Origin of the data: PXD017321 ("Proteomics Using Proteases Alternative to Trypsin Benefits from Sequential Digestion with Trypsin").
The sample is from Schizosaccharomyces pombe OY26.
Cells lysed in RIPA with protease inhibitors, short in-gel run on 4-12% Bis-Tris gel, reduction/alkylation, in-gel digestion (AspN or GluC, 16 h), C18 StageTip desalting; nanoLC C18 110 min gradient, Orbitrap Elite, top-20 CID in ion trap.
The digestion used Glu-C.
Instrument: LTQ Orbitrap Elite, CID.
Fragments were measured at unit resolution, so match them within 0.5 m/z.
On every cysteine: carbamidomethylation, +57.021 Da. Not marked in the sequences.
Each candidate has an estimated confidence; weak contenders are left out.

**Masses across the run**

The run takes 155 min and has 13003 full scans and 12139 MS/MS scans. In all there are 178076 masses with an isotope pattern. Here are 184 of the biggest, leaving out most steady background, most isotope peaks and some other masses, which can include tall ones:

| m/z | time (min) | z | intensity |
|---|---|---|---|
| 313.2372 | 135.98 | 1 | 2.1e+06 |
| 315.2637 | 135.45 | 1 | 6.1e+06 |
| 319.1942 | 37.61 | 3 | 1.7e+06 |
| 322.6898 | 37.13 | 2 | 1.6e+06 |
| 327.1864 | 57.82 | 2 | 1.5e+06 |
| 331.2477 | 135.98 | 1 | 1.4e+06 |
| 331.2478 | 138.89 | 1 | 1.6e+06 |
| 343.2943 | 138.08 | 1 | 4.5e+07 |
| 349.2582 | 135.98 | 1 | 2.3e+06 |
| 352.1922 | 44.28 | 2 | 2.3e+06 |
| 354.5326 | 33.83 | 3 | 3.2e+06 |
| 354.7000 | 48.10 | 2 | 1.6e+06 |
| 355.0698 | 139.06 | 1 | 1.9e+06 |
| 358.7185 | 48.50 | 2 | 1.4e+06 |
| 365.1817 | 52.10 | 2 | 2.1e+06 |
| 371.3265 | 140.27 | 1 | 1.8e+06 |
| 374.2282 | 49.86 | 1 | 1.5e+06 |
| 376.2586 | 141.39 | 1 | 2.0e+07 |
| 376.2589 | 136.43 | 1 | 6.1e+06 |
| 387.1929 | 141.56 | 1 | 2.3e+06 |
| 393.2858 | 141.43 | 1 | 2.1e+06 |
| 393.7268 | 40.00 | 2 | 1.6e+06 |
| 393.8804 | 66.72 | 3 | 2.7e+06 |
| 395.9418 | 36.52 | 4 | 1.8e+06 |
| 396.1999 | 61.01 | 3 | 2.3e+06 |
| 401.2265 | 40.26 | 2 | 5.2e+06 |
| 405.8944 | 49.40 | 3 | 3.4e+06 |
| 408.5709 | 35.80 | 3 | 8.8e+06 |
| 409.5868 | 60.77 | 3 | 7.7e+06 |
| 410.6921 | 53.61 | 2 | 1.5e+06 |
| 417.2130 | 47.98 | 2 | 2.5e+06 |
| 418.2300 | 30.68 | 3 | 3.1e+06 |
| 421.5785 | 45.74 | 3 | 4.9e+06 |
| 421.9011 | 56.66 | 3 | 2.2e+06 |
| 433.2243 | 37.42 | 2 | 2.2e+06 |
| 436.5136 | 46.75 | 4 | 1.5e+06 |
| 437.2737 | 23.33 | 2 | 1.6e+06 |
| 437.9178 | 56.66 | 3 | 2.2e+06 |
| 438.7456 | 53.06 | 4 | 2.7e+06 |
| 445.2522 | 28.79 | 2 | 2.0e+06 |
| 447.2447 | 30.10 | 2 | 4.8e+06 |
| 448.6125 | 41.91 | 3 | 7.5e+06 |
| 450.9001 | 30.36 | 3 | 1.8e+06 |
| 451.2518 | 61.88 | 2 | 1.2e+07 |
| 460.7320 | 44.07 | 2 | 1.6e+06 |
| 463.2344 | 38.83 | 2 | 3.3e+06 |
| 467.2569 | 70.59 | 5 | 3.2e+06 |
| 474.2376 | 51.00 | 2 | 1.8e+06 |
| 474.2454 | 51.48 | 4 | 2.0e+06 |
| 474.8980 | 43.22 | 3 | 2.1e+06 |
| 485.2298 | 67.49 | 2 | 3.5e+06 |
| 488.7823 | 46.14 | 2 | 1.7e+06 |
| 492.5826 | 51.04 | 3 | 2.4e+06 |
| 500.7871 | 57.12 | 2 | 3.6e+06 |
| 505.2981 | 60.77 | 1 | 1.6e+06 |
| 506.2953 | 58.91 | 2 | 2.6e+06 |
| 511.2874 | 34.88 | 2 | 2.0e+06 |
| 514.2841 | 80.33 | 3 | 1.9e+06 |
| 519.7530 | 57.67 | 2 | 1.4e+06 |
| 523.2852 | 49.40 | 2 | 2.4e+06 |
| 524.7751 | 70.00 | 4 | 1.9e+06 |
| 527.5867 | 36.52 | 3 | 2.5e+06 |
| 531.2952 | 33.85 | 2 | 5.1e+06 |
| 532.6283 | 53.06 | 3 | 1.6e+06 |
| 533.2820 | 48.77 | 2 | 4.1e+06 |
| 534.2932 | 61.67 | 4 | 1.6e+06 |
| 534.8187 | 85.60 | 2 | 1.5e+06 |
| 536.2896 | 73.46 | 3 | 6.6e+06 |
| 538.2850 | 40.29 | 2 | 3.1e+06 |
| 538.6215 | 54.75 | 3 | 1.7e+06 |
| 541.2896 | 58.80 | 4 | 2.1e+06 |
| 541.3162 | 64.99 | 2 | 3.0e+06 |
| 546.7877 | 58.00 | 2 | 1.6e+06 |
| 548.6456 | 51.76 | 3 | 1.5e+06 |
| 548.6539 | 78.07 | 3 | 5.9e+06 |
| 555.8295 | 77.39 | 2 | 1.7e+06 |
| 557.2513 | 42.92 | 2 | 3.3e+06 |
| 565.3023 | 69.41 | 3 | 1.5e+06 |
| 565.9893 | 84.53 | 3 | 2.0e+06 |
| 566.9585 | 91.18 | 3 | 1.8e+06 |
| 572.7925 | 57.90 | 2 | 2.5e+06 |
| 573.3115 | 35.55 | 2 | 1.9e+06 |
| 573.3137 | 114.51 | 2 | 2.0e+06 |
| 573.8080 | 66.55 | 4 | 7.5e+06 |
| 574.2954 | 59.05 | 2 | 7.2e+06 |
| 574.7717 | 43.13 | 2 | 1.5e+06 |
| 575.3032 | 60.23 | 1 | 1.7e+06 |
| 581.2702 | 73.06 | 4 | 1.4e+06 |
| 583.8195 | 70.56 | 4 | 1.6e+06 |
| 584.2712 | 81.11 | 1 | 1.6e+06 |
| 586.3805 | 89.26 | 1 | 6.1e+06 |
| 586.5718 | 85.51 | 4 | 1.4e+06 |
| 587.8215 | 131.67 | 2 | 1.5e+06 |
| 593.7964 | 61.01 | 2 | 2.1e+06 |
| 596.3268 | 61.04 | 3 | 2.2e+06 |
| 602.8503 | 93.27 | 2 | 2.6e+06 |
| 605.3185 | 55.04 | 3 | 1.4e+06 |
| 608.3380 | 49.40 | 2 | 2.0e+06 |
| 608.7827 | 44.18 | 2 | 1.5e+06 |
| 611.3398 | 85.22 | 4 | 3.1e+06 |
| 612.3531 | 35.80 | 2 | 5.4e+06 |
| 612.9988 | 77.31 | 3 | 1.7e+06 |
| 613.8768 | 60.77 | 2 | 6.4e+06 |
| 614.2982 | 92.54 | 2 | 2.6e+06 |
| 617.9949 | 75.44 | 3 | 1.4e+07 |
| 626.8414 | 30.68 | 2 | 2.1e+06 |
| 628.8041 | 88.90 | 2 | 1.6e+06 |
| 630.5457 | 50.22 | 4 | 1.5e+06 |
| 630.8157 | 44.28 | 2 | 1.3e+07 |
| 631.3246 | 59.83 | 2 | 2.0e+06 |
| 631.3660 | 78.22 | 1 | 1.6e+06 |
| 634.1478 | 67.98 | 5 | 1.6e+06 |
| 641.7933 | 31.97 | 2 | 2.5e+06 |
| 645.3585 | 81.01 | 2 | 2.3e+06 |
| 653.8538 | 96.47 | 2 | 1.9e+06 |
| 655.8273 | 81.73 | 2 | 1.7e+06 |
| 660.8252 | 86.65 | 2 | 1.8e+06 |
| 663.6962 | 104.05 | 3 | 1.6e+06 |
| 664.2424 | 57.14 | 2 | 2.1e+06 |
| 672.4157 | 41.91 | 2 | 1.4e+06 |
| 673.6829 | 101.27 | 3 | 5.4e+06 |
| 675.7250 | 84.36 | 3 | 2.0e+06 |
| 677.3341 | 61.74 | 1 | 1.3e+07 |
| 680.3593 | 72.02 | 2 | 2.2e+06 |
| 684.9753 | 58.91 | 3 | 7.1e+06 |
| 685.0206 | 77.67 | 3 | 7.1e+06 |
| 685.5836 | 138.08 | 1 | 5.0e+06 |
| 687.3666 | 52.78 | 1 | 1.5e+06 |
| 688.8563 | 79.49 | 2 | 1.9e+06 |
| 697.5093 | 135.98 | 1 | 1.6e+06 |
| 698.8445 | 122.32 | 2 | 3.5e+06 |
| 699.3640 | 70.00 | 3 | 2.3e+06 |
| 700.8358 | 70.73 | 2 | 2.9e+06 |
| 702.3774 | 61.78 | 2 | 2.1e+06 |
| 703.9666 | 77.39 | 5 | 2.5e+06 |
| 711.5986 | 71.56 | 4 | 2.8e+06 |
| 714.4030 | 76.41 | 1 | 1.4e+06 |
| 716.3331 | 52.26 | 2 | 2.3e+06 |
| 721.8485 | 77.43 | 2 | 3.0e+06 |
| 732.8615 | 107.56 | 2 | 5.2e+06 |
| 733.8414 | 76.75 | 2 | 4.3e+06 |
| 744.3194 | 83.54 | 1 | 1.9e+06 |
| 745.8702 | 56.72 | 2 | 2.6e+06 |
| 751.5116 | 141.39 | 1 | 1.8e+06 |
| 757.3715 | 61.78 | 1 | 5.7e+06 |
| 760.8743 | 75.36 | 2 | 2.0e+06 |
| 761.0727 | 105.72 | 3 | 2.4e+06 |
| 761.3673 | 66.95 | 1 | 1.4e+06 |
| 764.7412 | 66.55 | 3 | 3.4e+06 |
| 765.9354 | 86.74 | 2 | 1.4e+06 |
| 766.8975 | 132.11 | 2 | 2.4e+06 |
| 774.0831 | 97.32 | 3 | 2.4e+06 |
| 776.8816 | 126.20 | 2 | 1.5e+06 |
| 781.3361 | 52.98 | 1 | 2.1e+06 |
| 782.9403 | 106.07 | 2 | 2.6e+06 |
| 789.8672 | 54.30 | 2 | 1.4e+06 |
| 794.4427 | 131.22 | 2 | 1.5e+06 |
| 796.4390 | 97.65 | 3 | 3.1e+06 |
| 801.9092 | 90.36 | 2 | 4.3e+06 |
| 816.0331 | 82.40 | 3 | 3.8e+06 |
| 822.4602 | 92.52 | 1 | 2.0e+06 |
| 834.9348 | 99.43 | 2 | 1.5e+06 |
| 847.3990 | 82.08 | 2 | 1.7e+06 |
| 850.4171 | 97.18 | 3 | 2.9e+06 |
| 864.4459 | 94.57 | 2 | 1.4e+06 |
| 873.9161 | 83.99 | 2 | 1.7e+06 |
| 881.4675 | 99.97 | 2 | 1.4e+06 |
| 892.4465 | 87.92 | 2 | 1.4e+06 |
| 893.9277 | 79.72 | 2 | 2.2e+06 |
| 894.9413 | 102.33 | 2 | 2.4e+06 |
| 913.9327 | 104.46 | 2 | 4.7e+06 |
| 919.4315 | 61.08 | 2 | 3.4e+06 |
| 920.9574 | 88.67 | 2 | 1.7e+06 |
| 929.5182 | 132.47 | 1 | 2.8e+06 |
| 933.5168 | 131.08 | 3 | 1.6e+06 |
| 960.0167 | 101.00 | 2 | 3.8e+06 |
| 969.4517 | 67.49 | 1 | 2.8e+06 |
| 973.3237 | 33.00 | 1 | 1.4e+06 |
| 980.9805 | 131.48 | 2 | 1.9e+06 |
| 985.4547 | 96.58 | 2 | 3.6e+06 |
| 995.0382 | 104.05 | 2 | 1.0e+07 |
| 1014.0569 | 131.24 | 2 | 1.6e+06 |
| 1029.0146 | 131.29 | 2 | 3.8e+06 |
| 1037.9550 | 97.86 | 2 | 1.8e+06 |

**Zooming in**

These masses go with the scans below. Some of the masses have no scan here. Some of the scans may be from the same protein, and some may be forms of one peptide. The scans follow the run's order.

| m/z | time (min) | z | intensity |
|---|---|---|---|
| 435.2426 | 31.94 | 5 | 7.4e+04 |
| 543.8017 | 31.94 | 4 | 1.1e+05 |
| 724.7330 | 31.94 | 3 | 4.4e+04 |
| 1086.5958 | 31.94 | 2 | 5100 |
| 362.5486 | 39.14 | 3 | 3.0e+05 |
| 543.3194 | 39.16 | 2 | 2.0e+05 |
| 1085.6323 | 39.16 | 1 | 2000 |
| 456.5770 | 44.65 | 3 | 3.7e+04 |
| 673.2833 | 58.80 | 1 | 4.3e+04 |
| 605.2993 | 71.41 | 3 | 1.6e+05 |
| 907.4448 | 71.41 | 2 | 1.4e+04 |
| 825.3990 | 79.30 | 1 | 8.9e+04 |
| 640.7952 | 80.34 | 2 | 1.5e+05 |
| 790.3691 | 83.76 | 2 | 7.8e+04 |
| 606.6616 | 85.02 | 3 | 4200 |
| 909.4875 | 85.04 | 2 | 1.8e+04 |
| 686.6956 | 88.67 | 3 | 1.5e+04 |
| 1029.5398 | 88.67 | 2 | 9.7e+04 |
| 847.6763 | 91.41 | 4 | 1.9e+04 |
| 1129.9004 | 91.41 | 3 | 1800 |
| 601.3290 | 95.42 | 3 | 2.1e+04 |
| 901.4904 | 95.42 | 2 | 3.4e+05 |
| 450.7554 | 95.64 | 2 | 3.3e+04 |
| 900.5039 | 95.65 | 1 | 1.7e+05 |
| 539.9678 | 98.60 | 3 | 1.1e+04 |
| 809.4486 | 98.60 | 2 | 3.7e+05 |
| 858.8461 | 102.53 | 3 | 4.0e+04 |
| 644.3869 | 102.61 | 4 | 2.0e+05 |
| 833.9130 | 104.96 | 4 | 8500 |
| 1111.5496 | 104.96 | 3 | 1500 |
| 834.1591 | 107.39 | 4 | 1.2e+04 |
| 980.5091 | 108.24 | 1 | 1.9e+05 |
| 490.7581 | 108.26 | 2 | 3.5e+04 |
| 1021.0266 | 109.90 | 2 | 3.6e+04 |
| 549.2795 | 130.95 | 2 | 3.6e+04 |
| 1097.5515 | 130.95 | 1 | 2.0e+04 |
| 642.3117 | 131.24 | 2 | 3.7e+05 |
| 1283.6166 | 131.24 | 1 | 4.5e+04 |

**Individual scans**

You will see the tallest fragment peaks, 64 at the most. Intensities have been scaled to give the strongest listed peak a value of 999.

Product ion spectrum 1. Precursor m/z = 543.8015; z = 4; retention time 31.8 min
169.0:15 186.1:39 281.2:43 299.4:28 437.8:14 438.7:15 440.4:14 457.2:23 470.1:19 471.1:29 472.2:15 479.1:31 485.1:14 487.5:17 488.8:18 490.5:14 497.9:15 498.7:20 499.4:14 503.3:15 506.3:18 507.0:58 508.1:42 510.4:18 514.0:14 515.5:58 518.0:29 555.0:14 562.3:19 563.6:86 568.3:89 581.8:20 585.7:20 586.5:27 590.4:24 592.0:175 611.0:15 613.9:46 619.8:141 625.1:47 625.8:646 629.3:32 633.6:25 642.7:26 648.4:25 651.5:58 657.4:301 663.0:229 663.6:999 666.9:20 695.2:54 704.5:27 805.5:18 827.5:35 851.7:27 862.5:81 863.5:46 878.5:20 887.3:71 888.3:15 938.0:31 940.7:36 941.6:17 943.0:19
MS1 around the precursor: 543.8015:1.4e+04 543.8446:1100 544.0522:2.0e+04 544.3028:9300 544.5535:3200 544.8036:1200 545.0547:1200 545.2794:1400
Peak identities: y6 590.4 | y7 +N 704.5 | y9 +GT 862.5 | y12²⁺ +DGK 581.8 | y17²⁺ 851.7 | y17³⁺ 568.3 | y19³⁺ +TA 625.8 | y20³⁺ +L 663.0 | b2 +GK 186.1 | b3 +L 299.4 | b7 629.3 | b11²⁺ 563.6 | b12²⁺ +G 592.0 | b3-H2O 281.2 | y19-H2O³⁺ or y19-NH3³⁺ 619.8 | y9 13C 863.5
Match: GKLTASARPKDGKGTNVRGSTA
Est. probability: 0.99

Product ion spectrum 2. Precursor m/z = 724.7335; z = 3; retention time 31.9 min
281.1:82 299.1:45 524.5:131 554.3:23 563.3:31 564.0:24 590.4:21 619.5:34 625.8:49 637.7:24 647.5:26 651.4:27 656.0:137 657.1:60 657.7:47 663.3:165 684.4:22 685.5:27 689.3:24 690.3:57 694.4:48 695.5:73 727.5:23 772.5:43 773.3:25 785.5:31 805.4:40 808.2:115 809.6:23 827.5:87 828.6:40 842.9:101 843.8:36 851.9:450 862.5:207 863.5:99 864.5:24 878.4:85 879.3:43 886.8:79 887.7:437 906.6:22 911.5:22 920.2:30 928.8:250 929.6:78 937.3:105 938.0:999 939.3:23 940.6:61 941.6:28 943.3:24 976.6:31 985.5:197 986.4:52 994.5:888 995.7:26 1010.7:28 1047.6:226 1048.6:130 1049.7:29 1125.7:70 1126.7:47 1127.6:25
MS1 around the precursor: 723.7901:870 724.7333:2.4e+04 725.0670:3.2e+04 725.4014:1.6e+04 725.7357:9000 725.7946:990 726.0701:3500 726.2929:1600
The same neutral mass as scan 1, at another charge and at about the same time. Shared peaks include that scan's b3, y6, y9, y17²⁺ and y20³⁺.
Peak identities: y6 590.4 | y8 +TN 805.4 | y9 +G 862.5 | y11 +GK 1047.6 | y11²⁺ 524.5 | y14²⁺ +PKD 694.4 | y15²⁺ +R 772.5 | y16²⁺ +A 808.2 | y17²⁺ +S 851.9 | y19²⁺ +TA 937.3 | y20²⁺ +L 994.5 | y20³⁺ 663.3 | b3 +GKL 299.1 | b8 785.5 | b10 +PK 1010.7 | b11 +D 1125.7 | b13²⁺ +GK 656.0 | b14²⁺ +G 684.4 | y19-H2O²⁺ 928.8 | b3-H2O 281.1 | y17-H2O²⁺ or y17-NH3²⁺ 842.9 | y18-H2O²⁺ or y18-NH3²⁺ 878.4 | y20-H2O²⁺ or y20-NH3²⁺ 985.5 | y9 13C 863.5 | y11 13C 1048.6 | b11 13C 1126.7
Match: GKLTASARPKDGKGTNVRGSTA
Est. probability: 0.99

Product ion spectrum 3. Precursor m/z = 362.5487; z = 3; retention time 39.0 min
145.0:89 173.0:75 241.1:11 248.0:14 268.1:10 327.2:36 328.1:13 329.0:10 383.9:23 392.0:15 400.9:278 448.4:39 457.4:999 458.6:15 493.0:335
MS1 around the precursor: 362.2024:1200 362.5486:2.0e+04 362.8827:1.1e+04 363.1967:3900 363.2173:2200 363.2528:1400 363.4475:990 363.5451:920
Peak identities: y7²⁺ 400.9 | y8²⁺ +L 457.4 | y9²⁺ +A 493.0 | b2 +TA 173.0 | y8-H2O²⁺ 448.4 | a2 145.0
Match: TALPARKTVE
Est. probability: 0.90

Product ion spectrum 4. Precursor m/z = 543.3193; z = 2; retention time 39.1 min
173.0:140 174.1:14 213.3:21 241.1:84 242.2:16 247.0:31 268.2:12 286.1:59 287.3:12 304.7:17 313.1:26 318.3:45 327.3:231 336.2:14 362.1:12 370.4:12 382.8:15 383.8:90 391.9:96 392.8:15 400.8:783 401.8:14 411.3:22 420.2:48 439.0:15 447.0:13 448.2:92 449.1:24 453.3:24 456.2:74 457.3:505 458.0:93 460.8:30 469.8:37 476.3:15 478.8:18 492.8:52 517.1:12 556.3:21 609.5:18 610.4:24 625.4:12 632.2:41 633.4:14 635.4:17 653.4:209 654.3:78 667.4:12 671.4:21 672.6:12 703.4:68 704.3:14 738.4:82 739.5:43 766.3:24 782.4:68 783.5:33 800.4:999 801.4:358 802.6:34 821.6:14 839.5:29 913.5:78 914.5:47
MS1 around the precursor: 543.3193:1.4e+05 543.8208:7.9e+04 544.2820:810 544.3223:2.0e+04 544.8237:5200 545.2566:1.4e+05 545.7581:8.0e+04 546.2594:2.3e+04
The same neutral mass as scan 3, in a different charge state and at about the same time. Shared peaks include that scan's b2, y7²⁺, y8²⁺ and y9²⁺.
Peak identities: y2 +VE 247.0 | y6 703.4 | y7 +P 800.4 | y7²⁺ 400.8 | y8 +L 913.5 | y8²⁺ 457.3 | y9²⁺ +A 492.8 | b2 +TA 173.0 | b3 +L 286.1 | b6 +PAR 610.4 | b7 +K 738.4 | b8 +T 839.5 | y7-H2O 782.4 | y7-H2O²⁺ 391.9 | y8-H2O²⁺ 448.2 | y6 13C 704.3 | b7 13C 739.5 | y7 13C 801.4 | y8 13C 914.5
Match: TALPARKTVE
Est. probability: 0.99

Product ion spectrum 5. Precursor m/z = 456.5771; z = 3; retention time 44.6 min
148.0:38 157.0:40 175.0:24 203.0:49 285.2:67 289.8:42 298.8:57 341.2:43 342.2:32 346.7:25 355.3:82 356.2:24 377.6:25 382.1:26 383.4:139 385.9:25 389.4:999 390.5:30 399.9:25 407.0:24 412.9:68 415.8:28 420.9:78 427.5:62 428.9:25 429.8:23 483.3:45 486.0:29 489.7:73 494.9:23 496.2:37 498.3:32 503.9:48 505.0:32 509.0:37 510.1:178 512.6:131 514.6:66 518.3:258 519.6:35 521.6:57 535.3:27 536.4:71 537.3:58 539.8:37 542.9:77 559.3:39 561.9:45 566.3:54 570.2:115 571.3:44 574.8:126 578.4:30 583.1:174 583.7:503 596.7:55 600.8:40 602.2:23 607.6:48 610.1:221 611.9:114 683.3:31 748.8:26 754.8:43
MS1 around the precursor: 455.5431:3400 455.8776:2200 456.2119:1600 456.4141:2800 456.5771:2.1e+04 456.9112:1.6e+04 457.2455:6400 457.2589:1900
Peak identities: y2 +HE 285.2 | y5 +LTA 570.2 | y6 +I 683.3 | y10²⁺ 583.7 | y10³⁺ 389.4 | y10-H2O³⁺ 383.4 | y10-H2O²⁺ or y10-NH3²⁺ 574.8 | y5 13C 571.3
Match: SDPKEKILTAHE
Est. probability: 0.85

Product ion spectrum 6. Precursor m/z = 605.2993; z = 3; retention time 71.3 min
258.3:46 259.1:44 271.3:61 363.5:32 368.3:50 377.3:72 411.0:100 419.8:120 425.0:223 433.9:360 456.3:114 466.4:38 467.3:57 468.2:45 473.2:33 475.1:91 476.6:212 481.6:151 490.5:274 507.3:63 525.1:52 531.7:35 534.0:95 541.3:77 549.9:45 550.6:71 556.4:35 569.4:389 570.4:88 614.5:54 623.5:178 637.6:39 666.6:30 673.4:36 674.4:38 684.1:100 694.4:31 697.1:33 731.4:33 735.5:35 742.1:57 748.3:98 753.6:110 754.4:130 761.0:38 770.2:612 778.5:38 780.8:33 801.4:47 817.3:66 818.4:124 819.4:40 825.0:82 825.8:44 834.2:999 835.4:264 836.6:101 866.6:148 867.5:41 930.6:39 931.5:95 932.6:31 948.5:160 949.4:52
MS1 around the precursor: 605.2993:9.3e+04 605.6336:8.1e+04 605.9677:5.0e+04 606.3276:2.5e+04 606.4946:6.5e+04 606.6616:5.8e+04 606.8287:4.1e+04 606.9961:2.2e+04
Peak identities: y6 748.3 | y7 +S 835.4 | y8 +L 948.5 | y11²⁺ +PSI 623.5 | b4 456.3 | b5 +I 569.4 | b7 +PS 753.6 | b7²⁺ 377.3 | b8 +I 866.6 | b8²⁺ 433.9 | b9²⁺ +L 490.5 | b10²⁺ +S 534.0 | b12²⁺ +YH 684.1 | b14²⁺ +GD 770.2 | b15²⁺ +Q 834.2 | y2-H2O 258.3 | y6-NH3 731.4 | y7-H2O 817.3 | y7-NH3 818.4 | y8-NH3 931.5 | b8-H2O²⁺ 425.0 | b9-H2O²⁺ 481.6 | b15-H2O²⁺ 825.0 | b5 13C 570.4 | y7-NH3 13C 819.4 | y7 13C 836.6 | b8 13C 867.5 | y8-NH3 13C 932.6 | y8 13C 949.4
Match: GNRQIPSILSYHGDQE
Est. probability: 0.99

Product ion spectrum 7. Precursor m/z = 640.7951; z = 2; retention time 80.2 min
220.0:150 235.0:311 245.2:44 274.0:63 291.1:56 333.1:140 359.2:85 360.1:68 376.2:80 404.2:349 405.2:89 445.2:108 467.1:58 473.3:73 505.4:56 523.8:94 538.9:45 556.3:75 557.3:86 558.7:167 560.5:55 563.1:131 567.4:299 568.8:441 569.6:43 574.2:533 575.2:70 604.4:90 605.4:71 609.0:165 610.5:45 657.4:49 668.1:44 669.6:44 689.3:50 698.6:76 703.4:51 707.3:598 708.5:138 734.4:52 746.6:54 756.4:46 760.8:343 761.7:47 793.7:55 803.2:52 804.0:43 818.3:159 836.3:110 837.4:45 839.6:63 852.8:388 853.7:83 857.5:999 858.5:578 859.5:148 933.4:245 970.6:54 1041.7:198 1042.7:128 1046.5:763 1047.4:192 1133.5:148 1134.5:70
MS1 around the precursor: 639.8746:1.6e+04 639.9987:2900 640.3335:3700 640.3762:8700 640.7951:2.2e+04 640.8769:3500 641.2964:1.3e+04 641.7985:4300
Peak identities: y2 +SE 235.0 | y6 707.3 | y7 +E 836.3 | b4 445.2 | b5 +E 574.2 | b7 +PF 818.3 | b8 +D 933.4 | b9 +I 1046.5 | b9²⁺ 523.8 | b10 +S 1133.5 | b10²⁺ 567.4 | y6-H2O 689.3 | b5-H2O 556.3 | b5-NH3 557.3 | b5 13C 575.2 | y6 13C 708.5 | y7 13C 837.4 | b9 13C 1047.4
Match: KANMEPFDISE
Est. probability: 0.99

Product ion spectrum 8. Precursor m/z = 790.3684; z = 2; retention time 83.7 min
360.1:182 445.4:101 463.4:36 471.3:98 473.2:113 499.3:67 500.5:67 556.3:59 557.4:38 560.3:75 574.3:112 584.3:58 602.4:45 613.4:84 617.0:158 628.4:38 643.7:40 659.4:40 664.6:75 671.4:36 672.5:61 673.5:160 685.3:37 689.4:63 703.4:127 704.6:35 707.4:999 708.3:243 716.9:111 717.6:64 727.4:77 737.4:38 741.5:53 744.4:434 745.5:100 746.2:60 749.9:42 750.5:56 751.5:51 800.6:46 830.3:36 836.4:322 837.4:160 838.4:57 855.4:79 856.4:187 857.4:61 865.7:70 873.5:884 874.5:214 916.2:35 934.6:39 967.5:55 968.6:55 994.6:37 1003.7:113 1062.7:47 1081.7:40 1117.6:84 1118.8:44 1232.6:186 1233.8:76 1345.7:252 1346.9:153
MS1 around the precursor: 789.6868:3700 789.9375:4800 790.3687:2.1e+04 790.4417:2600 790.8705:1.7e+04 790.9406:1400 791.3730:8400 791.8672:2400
Against scan 7, the neutral mass is about 299.15 Da heavier. The peaks in common include that scan's y6 and y7. Shifted by that mass: scan 7's b4 to 744.4 (b7 here), b5 to 873.5 (b8 here), b7 to 1117.6 (b10 here), b8 to 1232.6 (b11 here), b9 to 1345.7 (b12 here).
Peak identities: y4 463.4 | y6 +PF 707.4 | y7 +E 836.4 | y8 +M 967.5 | b5 499.3 | b6 +N 613.4 | b7 +M 744.4 | b8 +E 873.5 | b10 +PF 1117.6 | b11 +D 1232.6 | b11²⁺ 617.0 | b12 +I 1345.7 | b12²⁺ 673.5 | b13²⁺ +S 716.9 | y6-H2O 689.4 | b7-NH3 727.4 | b8-H2O 855.4 | b8-NH3 856.4 | a5 471.3 | y6 13C 708.3 | b7 13C 745.5 | y7 13C 837.4 | b8-NH3 13C 857.4 | b8 13C 874.5 | b11 13C 1233.8
Match: AVEKANMEPFDISE
Est. probability: 0.99

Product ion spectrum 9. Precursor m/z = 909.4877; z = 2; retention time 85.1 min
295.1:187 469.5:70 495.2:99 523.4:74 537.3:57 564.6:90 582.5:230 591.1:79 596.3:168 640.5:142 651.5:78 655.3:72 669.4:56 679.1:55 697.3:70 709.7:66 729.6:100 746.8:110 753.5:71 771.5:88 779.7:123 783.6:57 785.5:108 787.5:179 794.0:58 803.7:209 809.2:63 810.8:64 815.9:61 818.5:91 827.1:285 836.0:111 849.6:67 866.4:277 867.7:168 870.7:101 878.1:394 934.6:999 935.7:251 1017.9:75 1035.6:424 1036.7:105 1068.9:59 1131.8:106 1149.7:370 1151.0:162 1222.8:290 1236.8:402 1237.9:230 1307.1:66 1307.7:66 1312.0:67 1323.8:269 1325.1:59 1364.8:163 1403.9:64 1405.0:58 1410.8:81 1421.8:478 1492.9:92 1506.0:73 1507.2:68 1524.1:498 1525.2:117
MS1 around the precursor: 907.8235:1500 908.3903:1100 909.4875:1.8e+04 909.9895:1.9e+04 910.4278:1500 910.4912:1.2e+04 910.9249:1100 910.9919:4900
Peak identities: y2 +M[Oxidation]E 295.1 | y4 +SL 495.2 | y5 +T 596.3 | y8 +PKL 934.6 | y9 +T 1035.6 | y10 +N 1149.7 | y11 +S 1236.8 | y12 +A 1307.7 | y13 +G 1364.8 | y14 +G 1421.8 | y15 +A 1492.9 | y15²⁺ 746.8 | y16²⁺ +L 803.7 | b7 582.5 | b8 +S 669.4 | b9 +N 783.6 | b13 1222.8 | b14 +T 1323.8 | b15 +S 1410.8 | b16 +L 1524.1 | b17²⁺ +M[Oxidation] 836.0 | b8-H2O 651.5 | b16-H2O 1506.0 | y8 13C 935.7 | y9 13C 1036.7 | y11 13C 1237.9 | b16 13C 1525.2
Match: VILAGGASNTPKLTSLM[Oxidation]E
Est. probability: 0.99

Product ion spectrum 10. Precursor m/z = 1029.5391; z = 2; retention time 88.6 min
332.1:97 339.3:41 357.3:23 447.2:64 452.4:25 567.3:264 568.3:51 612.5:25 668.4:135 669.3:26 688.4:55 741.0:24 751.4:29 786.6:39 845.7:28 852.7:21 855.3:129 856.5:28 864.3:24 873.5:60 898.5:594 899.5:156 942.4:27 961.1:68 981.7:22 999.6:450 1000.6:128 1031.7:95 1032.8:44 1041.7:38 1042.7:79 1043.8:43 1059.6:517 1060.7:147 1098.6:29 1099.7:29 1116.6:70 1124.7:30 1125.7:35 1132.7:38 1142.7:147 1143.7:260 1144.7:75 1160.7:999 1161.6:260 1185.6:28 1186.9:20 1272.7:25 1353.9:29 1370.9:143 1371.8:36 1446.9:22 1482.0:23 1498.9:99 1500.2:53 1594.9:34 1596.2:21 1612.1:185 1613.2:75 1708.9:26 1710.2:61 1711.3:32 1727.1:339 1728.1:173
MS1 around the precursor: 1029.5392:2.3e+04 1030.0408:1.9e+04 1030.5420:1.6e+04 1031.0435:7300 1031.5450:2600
Peak identities: y3 +PSE 332.1 | y4 +D 447.2 | y6 +QL 688.4 | y8 +PL 898.5 | y9 +T 999.6 | y10 +V 1098.6 | y11 +S 1185.6 | y12 +S 1272.7 | y14 +SS 1446.9 | b5 612.5 | b7 +SS 786.6 | b8 +S 873.5 | b10 +SV 1059.6 | b11 +T 1160.7 | b13 +PL 1370.9 | b14 +Q 1498.9 | b15 +L 1612.1 | b16 +D 1727.1 | y9-H2O 981.7 | b10-H2O 1041.7 | b10-NH3 1042.7 | b11-H2O 1142.7 | b11-NH3 1143.7 | b13-NH3 1353.9 | b14-NH3 1482.0 | b15-NH3 1594.9 | b16-H2O 1708.9 | a8 845.7 | a10 1031.7 | a11 1132.7 | y8 13C 899.5 | y9 13C 1000.6 | b10-NH3 13C 1043.8 | b10 13C 1060.7 | b11-NH3 13C 1144.7 | b11 13C 1161.6 | b13 13C 1371.8 | b15 13C 1613.2 | b16 13C 1728.1
Match: QTIIRSSSSVTPLQLDPSE
Est. probability: 0.99

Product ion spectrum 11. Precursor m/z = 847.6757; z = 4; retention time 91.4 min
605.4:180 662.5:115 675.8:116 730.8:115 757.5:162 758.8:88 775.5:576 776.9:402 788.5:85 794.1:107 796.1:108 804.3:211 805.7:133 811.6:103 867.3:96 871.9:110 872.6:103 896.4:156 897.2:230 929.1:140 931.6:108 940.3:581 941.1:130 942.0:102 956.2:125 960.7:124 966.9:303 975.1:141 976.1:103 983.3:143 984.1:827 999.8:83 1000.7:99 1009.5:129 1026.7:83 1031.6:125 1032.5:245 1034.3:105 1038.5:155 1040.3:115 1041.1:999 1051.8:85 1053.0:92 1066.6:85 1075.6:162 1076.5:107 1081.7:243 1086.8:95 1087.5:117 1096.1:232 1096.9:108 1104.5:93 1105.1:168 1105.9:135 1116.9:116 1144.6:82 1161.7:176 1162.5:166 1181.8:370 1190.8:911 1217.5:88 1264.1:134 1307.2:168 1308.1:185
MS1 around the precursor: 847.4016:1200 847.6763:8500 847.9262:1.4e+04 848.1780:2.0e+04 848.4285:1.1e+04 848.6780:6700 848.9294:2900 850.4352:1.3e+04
Peak identities: y10 1075.6 | y16²⁺ 896.4 | y17²⁺ +S 940.3 | y21²⁺ 1161.7 | y24²⁺ +SFG 1307.2 | b5 605.4 | b6 +G 662.5 | b7 +I 775.5 | b9 +SF 1009.5 | b10 +G 1066.6 | b7-H2O 757.5 | y10 13C 1076.5
Match: YKTVIGISFGNQNSSIAFNRDGKTDVLANEE
Est. probability: 0.99

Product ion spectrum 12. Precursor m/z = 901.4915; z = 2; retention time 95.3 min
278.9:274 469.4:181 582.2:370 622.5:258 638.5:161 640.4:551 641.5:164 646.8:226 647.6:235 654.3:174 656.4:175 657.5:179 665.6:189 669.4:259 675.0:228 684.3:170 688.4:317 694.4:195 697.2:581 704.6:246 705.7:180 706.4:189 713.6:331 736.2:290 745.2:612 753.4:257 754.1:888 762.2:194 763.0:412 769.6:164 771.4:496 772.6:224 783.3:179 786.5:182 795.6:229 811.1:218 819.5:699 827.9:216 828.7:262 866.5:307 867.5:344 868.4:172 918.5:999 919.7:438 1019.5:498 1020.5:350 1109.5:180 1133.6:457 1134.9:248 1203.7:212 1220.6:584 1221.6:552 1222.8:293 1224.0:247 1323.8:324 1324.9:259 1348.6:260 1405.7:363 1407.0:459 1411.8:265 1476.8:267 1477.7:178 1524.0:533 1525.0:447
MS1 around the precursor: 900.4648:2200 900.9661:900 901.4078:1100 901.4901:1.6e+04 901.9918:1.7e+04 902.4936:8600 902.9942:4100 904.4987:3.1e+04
Against scan 9, this peptide measures about 15.99 Da lighter. Shared peaks include that scan's b8, b9, b13, b14 and b16. Moved by the same mass, divided by the ion's charge: that scan's b17²⁺ to 827.9, y8 to 918.5, y9 to 1019.5, y10 to 1133.6, y11 to 1220.6.
Peak identities: y8 918.5 | y9 +T 1019.5 | y10 +N 1133.6 | y11 +S 1220.6 | y12²⁺ +A 646.8 | y13 +G 1348.6 | y13²⁺ 675.0 | y14 +G 1405.7 | y15 +A 1476.8 | y16²⁺ +L 795.6 | b8 669.4 | b9 +N 783.3 | b12 +TPK 1109.5 | b13 +L 1222.8 | b14 +T 1323.8 | b16 +SL 1524.0 | b17²⁺ +M 827.9 | y14-H2O²⁺ 694.4 | y16-H2O²⁺ 786.5 | b10-H2O 866.5 | b10-NH3 867.5 | b10-NH3 13C 868.4 | y8 13C 919.7 | y9 13C 1020.5 | y11 13C 1221.6 | b14 13C 1324.9 | y15 13C 1477.7 | b16 13C 1525.0
Match: VILAGGASNTPKLTSLME
Est. probability: 0.99

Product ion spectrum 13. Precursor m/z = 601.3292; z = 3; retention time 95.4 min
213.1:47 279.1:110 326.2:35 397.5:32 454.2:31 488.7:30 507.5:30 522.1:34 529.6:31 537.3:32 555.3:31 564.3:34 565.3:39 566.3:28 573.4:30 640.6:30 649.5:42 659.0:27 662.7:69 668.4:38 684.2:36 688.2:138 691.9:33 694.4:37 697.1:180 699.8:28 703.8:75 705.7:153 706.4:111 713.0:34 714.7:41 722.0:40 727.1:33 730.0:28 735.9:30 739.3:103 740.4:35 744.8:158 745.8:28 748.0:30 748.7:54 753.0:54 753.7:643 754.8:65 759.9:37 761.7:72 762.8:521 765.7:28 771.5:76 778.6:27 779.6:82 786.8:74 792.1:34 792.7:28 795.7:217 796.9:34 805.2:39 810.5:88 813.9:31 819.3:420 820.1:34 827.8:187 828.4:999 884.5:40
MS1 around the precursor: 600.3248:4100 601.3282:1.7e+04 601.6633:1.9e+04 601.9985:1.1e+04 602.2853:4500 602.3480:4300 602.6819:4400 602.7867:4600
Compared with scan 9, this peptide measures about 16.00 Da lighter. Moved by the same mass, divided by the ion's charge: scan 9's b17²⁺ to 828.4, y2 to 279.1, y15²⁺ to 739.3, y16²⁺ to 795.7.
Peak identities: y2 +ME 279.1 | y15²⁺ 739.3 | y16²⁺ +L 795.7 | b2 +VI 213.1 | b3 +L 326.2 | b5 +AG 454.2 | b10 884.5 | b15²⁺ 705.7 | b16²⁺ +L 762.8 | b17²⁺ +M 828.4 | b15-H2O²⁺ 697.1 | b16-H2O²⁺ 753.7 | b17-H2O²⁺ 819.3
Match: VILAGGASNTPKLTSLME
Est. probability: 0.99

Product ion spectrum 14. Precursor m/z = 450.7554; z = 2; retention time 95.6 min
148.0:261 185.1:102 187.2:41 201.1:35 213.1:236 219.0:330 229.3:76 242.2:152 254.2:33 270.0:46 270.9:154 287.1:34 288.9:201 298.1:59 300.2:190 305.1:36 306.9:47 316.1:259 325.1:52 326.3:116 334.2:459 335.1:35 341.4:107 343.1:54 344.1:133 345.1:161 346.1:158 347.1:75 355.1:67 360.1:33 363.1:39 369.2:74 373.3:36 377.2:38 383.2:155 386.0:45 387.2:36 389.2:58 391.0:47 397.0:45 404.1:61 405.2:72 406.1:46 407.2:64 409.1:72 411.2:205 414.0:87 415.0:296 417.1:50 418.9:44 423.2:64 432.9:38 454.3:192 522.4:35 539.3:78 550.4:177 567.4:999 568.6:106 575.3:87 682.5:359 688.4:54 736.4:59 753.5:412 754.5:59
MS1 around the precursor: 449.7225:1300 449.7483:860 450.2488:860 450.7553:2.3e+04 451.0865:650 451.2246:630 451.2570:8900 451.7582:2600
Peak identities: y1 +E 148.0 | y2 +A 219.0 | y3 +D 334.2 | y5 +QI 575.3 | y6 +L 688.4 | b2 +LV 213.1 | b3 +L 326.3 | b4 +Q 454.3 | b5 +I 567.4 | b6 +D 682.5 | b7 +A 753.5 | y2-H2O 201.1 | y3-H2O 316.1 | b5-NH3 550.4 | b7-NH3 736.4 | a2 185.1 | b5 13C 568.6 | b7 13C 754.5
Match: LVLQIDAE
Est. probability: 0.99

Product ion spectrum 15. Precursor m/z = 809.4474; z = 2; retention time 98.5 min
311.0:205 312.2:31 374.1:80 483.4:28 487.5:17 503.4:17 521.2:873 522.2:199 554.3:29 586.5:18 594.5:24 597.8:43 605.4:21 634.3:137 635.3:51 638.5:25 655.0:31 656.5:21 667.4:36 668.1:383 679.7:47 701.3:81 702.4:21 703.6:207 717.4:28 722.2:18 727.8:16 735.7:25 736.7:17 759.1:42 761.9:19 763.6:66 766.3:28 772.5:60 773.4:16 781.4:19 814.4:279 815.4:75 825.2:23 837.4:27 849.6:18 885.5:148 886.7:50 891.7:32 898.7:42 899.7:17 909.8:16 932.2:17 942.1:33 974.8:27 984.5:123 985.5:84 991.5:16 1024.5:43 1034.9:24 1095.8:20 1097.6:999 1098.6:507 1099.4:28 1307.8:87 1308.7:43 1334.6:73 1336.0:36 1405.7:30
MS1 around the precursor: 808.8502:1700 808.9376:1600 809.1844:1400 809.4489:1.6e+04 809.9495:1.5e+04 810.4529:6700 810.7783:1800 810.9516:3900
Peak identities: y2 +YE 311.0 | y4 +PI 521.2 | y5 +I 634.3 | y6 +F 781.4 | y12 1334.6 | y12²⁺ 668.1 | y13 +A 1405.7 | y13²⁺ 703.6 | b6 638.5 | b8 +GA 766.3 | b9 +A 837.4 | b10 +F 984.5 | b11 +I 1097.6 | b13 +PI 1307.8 | a7 667.4 | y4 13C 522.2 | y5 13C 635.3 | b10 13C 985.5 | b11 13C 1098.6 | b13 13C 1308.7
Match: VIAPKEGAAFIPIYE
Est. probability: 0.99

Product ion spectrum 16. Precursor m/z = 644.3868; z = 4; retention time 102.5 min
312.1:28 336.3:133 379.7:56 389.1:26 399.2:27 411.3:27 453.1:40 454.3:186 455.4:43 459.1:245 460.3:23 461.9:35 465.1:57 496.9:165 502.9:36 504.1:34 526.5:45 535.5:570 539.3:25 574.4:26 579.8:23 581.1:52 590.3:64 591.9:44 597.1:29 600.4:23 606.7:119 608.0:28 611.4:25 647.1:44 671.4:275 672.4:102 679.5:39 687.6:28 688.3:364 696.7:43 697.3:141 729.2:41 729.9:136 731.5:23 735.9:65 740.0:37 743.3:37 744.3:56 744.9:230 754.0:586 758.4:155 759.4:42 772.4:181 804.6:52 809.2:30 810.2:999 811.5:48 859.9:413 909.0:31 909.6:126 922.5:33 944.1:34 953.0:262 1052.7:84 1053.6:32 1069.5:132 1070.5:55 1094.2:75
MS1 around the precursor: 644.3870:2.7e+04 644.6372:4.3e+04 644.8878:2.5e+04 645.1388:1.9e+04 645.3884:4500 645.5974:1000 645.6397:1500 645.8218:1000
Peak identities: y3 +KIE 389.1 | y5 +NA 574.4 | y6 +P 671.4 | y6²⁺ 336.3 | y7 +S 758.4 | y10 +PDV 1069.5 | b4 454.3 | b6 +PK 679.5 | b13²⁺ 697.3 | b16²⁺ +LPD 859.9 | b17³⁺ +V 606.7 | b18²⁺ +S 953.0 | b22³⁺ 772.4 | b23³⁺ +I 810.2 | y10²⁺ or b15³⁺ 535.5 | b13-H2O²⁺ or b13-NH3²⁺ 688.3 | b14-H2O²⁺ or b14-NH3²⁺ 744.9 | b4 13C 455.4 | y6 13C 672.4 | y7 13C 759.4 | y10 13C 1070.5
Match: RIAIPKTLIATITLPDVSPNAKIE
Est. probability: 0.99

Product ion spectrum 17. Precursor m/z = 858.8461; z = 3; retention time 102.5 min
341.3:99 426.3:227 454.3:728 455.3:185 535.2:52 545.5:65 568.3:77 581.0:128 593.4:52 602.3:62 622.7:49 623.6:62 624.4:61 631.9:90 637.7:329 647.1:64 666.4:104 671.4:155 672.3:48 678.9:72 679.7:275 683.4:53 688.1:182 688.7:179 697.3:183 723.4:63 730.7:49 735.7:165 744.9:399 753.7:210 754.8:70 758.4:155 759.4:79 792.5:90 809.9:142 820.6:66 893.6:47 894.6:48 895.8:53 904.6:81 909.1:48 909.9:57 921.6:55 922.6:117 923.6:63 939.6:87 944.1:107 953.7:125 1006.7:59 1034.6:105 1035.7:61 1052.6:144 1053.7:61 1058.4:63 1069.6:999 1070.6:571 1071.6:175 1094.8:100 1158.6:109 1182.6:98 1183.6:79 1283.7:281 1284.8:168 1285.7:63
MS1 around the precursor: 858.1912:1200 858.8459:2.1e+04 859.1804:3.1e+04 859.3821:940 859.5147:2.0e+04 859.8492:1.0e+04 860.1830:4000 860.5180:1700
Same neutral mass as scan 16, at another charge and at about the same time. Recurring here: that scan's b4, b13²⁺, b23³⁺, y6, y7 and y10.
Peak identities: y6 671.4 | y7 +S 758.4 | y10 +PDV 1069.6 | y11 +L 1182.6 | y12 +T 1283.7 | b3 +RIA 341.3 | b4 +I 454.3 | b8 893.6 | b9 +I 1006.7 | b13²⁺ 697.3 | b14²⁺ +L 753.7 | b17²⁺ +PDV 909.1 | b20²⁺ +SPN 1058.4 | b23³⁺ +AKI 809.9 | y18-H2O²⁺ 939.6 | b12-H2O²⁺ 637.7 | b13-H2O²⁺ 688.1 | b18-NH3²⁺ or b18-H2O²⁺ 944.1 | b4 13C 455.3 | y6 13C 672.3 | y7 13C 759.4 | y10 13C 1070.6 | y11 13C 1183.6 | y12 13C 1284.8
Match: RIAIPKTLIATITLPDVSPNAKIE
Est. probability: 0.90

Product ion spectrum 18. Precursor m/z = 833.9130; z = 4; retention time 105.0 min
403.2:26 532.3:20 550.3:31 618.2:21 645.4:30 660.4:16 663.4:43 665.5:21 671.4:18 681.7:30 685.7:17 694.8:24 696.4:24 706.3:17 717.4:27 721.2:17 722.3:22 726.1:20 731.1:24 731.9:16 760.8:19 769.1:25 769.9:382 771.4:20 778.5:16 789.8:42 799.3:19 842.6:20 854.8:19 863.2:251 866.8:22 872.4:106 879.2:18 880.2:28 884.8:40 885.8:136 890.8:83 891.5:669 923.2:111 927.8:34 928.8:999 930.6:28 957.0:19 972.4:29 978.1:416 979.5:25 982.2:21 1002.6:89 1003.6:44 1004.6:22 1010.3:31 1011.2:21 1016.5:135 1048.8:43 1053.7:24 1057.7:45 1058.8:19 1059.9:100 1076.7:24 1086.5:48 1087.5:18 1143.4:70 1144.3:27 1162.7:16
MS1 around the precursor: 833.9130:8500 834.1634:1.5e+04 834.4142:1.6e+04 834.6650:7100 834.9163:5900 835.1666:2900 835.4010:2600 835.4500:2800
Peak identities: y8 930.6 | y13²⁺ 769.9 | y18²⁺ 1057.7 | b4 403.2 | b5 +F 550.3 | b6 +L 663.4 | b6-H2O 645.4
Match: SAEDFLGTKVNGCVMSVPVYFTDAQRKALE
Est. probability: 0.90

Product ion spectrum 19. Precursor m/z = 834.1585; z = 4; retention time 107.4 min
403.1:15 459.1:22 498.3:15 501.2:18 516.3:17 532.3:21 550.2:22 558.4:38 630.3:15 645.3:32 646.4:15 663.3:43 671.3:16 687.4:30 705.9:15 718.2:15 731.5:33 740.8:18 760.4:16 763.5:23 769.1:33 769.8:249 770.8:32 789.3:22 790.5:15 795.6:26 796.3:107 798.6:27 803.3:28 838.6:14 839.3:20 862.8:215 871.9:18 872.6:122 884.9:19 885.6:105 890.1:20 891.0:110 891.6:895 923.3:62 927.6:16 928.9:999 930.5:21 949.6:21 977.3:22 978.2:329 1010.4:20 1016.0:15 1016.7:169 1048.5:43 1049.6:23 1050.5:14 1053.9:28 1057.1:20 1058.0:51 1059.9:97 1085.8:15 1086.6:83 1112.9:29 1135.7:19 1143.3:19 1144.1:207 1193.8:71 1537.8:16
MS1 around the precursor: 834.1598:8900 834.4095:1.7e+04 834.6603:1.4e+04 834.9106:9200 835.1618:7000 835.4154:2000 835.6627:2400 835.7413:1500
Peak identities: y8 930.5 | y13²⁺ 769.8 | y15²⁺ +SV 862.8 | y23³⁺ 872.6 | y24³⁺ +G 891.6 | y25³⁺ +L 928.9 | b5 550.2 | b6 +L 663.3 | b9 +GTK 949.6 | b10 +V 1048.5 | y7-NH3 798.6 | b5-H2O 532.3 | b6-H2O 645.3 | b8-H2O 803.3 | b17-H2O²⁺ 890.1 | b6-H2O 13C 646.4 | b10 13C 1049.6
Match: SAEDFLGTKVN[Deamidated]GCVMSVPVYFTDAQRKALE
Est. probability: 0.30

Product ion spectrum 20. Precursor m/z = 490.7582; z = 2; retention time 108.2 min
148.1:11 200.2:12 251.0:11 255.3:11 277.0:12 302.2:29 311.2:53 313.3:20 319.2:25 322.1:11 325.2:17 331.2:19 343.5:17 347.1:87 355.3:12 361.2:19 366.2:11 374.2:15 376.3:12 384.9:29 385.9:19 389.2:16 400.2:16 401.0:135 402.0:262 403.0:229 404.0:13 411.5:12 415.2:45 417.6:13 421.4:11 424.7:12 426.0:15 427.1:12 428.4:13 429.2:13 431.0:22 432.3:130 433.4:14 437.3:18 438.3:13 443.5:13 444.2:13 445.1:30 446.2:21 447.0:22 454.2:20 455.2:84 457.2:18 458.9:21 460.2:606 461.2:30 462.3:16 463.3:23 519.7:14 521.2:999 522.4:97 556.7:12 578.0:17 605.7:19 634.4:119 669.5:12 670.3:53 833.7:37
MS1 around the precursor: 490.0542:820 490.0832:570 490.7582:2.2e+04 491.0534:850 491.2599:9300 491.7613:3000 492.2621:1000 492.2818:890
Relative to scan 15, the neutral mass is about 637.38 Da lighter. Recurring here: scan 15's y2, y4 and y5. Moved by the same mass: scan 15's b10 to 347.1 (b4 here), b11 to 460.2 (b5 here), b13 to 670.3 (b7 here).
Peak identities: y2 +YE 311.2 | y4 +PI 521.2 | y5 +I 634.4 | b4 347.1 | b5 +I 460.2 | b7 +PI 670.3 | a4 319.2 | a5 432.3 | b5 13C 461.2 | y4 13C 522.4
Match: GAAFIPIYE
Est. probability: 0.99

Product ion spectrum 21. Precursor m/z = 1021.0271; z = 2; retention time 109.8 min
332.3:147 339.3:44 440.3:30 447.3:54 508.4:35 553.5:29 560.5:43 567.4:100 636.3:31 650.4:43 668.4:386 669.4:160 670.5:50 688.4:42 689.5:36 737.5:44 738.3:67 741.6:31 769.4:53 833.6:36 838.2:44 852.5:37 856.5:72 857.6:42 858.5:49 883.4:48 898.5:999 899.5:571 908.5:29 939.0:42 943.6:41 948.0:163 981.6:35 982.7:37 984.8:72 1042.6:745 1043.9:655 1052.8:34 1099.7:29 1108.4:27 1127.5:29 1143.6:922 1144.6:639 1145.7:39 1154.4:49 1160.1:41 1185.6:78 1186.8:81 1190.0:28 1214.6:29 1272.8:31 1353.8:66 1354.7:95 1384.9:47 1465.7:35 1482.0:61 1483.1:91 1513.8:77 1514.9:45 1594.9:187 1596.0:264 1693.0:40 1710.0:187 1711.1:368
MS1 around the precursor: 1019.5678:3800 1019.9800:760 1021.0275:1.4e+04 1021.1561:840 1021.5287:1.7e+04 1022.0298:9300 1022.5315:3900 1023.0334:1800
Compared with scan 10, the neutral mass is about 17.02 Da lighter. Shared peaks include that scan's y3, y4, y6, y8 and y11. Moved by the same mass: scan 10's b7 to 769.4, b8 to 856.5, b10 to 1042.6, b11 to 1143.6, b13 to 1353.8.
Peak identities: y3 +PSE 332.3 | y4 +D 447.3 | y5 +L 560.5 | y6 +Q 688.4 | y8 +PL 898.5 | y11 +SVT 1185.6 | y16²⁺ 858.5 | b7 769.4 | b8 +S 856.5 | b9 +S 943.6 | b10 +V 1042.6 | b11 +T 1143.6 | b13 +PL 1353.8 | b15 +QL 1594.9 | b16 +D 1710.0 | y9-H2O 981.6 | b13-H2O²⁺ 668.4 | b16-NH3 1693.0 | a5 567.4 | b8 13C 857.6 | y8 13C 899.5 | b11 13C 1144.6
Match: [Gln->pyro-Glu]-QTIIRSSSSVTPLQLDPSE
Est. probability: 0.99

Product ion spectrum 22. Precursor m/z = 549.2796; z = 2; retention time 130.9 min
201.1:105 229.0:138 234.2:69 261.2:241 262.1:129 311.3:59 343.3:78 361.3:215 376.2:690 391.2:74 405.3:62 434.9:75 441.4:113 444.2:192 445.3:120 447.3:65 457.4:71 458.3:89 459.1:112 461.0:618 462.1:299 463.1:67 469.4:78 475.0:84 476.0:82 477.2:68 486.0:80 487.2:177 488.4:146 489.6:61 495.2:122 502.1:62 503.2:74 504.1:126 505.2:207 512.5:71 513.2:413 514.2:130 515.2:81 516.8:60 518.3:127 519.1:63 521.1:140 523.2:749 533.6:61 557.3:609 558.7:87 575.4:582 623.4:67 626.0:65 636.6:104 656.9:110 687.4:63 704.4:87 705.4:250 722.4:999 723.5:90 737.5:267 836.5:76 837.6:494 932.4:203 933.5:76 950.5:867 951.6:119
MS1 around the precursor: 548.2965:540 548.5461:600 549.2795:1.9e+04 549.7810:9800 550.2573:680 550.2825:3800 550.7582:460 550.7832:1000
Peak identities: y2 +IE 261.2 | y3 +D 376.2 | y4 +F 523.2 | y6 +TI 737.5 | y7 +V 836.5 | b3 +NFV 361.3 | b5 +TI 575.4 | b6 +F 722.4 | b7 +D 837.6 | b8 +I 950.5 | y4-H2O 505.2 | b3-H2O 343.3 | b4-H2O 444.2 | b5-H2O 557.3 | b6-H2O 704.4 | b6-NH3 705.4 | b8-H2O 932.4 | a2 234.2 | b6 13C 723.5 | b8 13C 951.6
Match: NFVTIFDIE
Est. probability: 0.99

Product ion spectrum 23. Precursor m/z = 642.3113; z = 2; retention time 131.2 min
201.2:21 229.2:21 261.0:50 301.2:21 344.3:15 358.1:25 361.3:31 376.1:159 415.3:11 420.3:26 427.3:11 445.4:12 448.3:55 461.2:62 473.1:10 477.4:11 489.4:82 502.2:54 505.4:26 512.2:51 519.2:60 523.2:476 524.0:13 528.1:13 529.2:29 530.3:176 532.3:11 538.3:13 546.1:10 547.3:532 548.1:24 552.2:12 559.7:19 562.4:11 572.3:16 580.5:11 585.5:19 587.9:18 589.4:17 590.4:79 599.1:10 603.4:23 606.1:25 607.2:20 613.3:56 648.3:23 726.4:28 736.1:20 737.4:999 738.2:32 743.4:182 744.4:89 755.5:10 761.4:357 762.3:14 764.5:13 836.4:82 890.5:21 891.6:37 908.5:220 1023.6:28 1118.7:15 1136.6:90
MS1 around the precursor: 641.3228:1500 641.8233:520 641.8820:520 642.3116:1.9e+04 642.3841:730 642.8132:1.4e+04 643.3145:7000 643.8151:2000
Against scan 22, this peptide measures about 186.06 Da heavier. Shared peaks include scan 22's y2, y3, y4, y6 and y7. Shifted by that mass: that scan's b3 to 547.3 (b5 here), b5 to 761.4 (b7 here), b6 to 908.5 (b8 here), b8 to 1136.6 (b10 here).
Peak identities: y2 +IE 261.0 | y3 +D 376.1 | y4 +F 523.2 | y6 +TI 737.4 | y7 +V 836.4 | b3 +GEN 301.2 | b4 +F 448.3 | b5 +V 547.3 | b6 +T 648.3 | b7 +I 761.4 | b8 +F 908.5 | b10 +DI 1136.6 | y3-H2O 358.1 | b5-H2O 529.2 | b5-NH3 530.3 | b7-H2O 743.4 | b8-H2O 890.5 | a4 420.3 | a5 519.2 | b5 13C 548.1 | y6 13C 738.2 | b7 13C 762.3
Match: GENFVTIFDIE
Est. probability: 0.99

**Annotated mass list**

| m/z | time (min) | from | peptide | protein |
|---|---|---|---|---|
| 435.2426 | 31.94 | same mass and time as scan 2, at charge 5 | GKLTASARPKDGKGTNVRGSTA | SPAC57A7.12 |
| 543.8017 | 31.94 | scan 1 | GKLTASARPKDGKGTNVRGSTA | SPAC57A7.12 |
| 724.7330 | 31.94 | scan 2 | GKLTASARPKDGKGTNVRGSTA | SPAC57A7.12 |
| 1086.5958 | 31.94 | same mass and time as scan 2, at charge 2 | GKLTASARPKDGKGTNVRGSTA | SPAC57A7.12 |
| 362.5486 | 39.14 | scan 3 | TALPARKTVE | SPAC57A7.12 |
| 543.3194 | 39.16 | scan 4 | TALPARKTVE | SPAC57A7.12 |
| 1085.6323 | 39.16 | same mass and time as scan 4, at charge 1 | TALPARKTVE | SPAC57A7.12 |
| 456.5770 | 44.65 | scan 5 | SDPKEKILTAHE | SPAC57A7.12 |
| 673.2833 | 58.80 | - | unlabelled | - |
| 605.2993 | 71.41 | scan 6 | GNRQIPSILSYHGDQE | SPAC57A7.12 |
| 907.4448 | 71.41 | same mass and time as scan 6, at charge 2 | GNRQIPSILSYHGDQE | SPAC57A7.12 |
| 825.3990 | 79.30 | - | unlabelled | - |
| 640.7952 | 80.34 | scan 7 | KANMEPFDISE | SPAC57A7.12 |
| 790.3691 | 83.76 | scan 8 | AVEKANMEPFDISE | SPAC57A7.12 |
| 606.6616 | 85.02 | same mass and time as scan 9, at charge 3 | VILAGGASNTPKLTSLM[Oxidation]E | SPAC57A7.12 |
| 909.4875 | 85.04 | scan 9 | VILAGGASNTPKLTSLM[Oxidation]E | SPAC57A7.12 |
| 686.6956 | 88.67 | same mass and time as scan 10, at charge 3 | QTIIRSSSSVTPLQLDPSE | SPAC57A7.12 |
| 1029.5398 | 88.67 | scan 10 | QTIIRSSSSVTPLQLDPSE | SPAC57A7.12 |
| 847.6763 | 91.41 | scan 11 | YKTVIGISFGNQNSSIAFNRDGKTDVLANEE | SPAC57A7.12 |
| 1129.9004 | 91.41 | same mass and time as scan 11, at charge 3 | YKTVIGISFGNQNSSIAFNRDGKTDVLANEE | SPAC57A7.12 |
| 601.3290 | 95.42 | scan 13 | VILAGGASNTPKLTSLME | SPAC57A7.12 |
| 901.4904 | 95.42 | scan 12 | VILAGGASNTPKLTSLME | SPAC57A7.12 |
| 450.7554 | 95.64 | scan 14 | LVLQIDAE | SPAC57A7.12 |
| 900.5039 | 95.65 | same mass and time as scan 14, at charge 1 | LVLQIDAE | SPAC57A7.12 |
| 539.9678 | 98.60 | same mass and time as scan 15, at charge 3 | VIAPKEGAAFIPIYE | SPAC57A7.12 |
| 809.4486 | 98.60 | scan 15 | VIAPKEGAAFIPIYE | SPAC57A7.12 |
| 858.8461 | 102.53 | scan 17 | RIAIPKTLIATITLPDVSPNAKIE | SPAC57A7.12 |
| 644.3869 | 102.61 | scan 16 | RIAIPKTLIATITLPDVSPNAKIE | SPAC57A7.12 |
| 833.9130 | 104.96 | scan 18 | SAEDFLGTKVNGCVMSVPVYFTDAQRKALE | SPAC57A7.12 |
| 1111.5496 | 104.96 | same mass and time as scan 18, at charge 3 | SAEDFLGTKVNGCVMSVPVYFTDAQRKALE | SPAC57A7.12 |
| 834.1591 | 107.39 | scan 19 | SAEDFLGTKVN[Deamidated]GCVMSVPVYFTDAQRKALE (only a guess) | SPAC57A7.12, if the peptide is right |
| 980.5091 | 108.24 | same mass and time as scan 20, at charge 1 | GAAFIPIYE | SPAC57A7.12 |
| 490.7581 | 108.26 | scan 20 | GAAFIPIYE | SPAC57A7.12 |
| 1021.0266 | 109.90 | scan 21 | [Gln->pyro-Glu]-QTIIRSSSSVTPLQLDPSE | SPAC57A7.12 |
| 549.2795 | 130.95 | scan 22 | NFVTIFDIE | SPAC57A7.12 |
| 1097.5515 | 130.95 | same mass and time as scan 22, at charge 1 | NFVTIFDIE | SPAC57A7.12 |
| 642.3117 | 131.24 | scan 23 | GENFVTIFDIE | SPAC57A7.12 |
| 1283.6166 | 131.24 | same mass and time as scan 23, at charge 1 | GENFVTIFDIE | SPAC57A7.12 |

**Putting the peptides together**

- Scans 1, 2, 3, 4, 5, 6, 7, 8, 9, 10, 11, 12, 13, 14, 15, 16, 17, 18, 20, 21, 22 and 23: 16 peptides of Heat shock protein 70 homolog C57A7.12 (SPAC57A7.12, P87142). These scans cover residues 23-69, 131-142, 154-183, 344-375, 381-399, 443-478 and 513-566 of its 566 residues. Scan 19 may belong here too.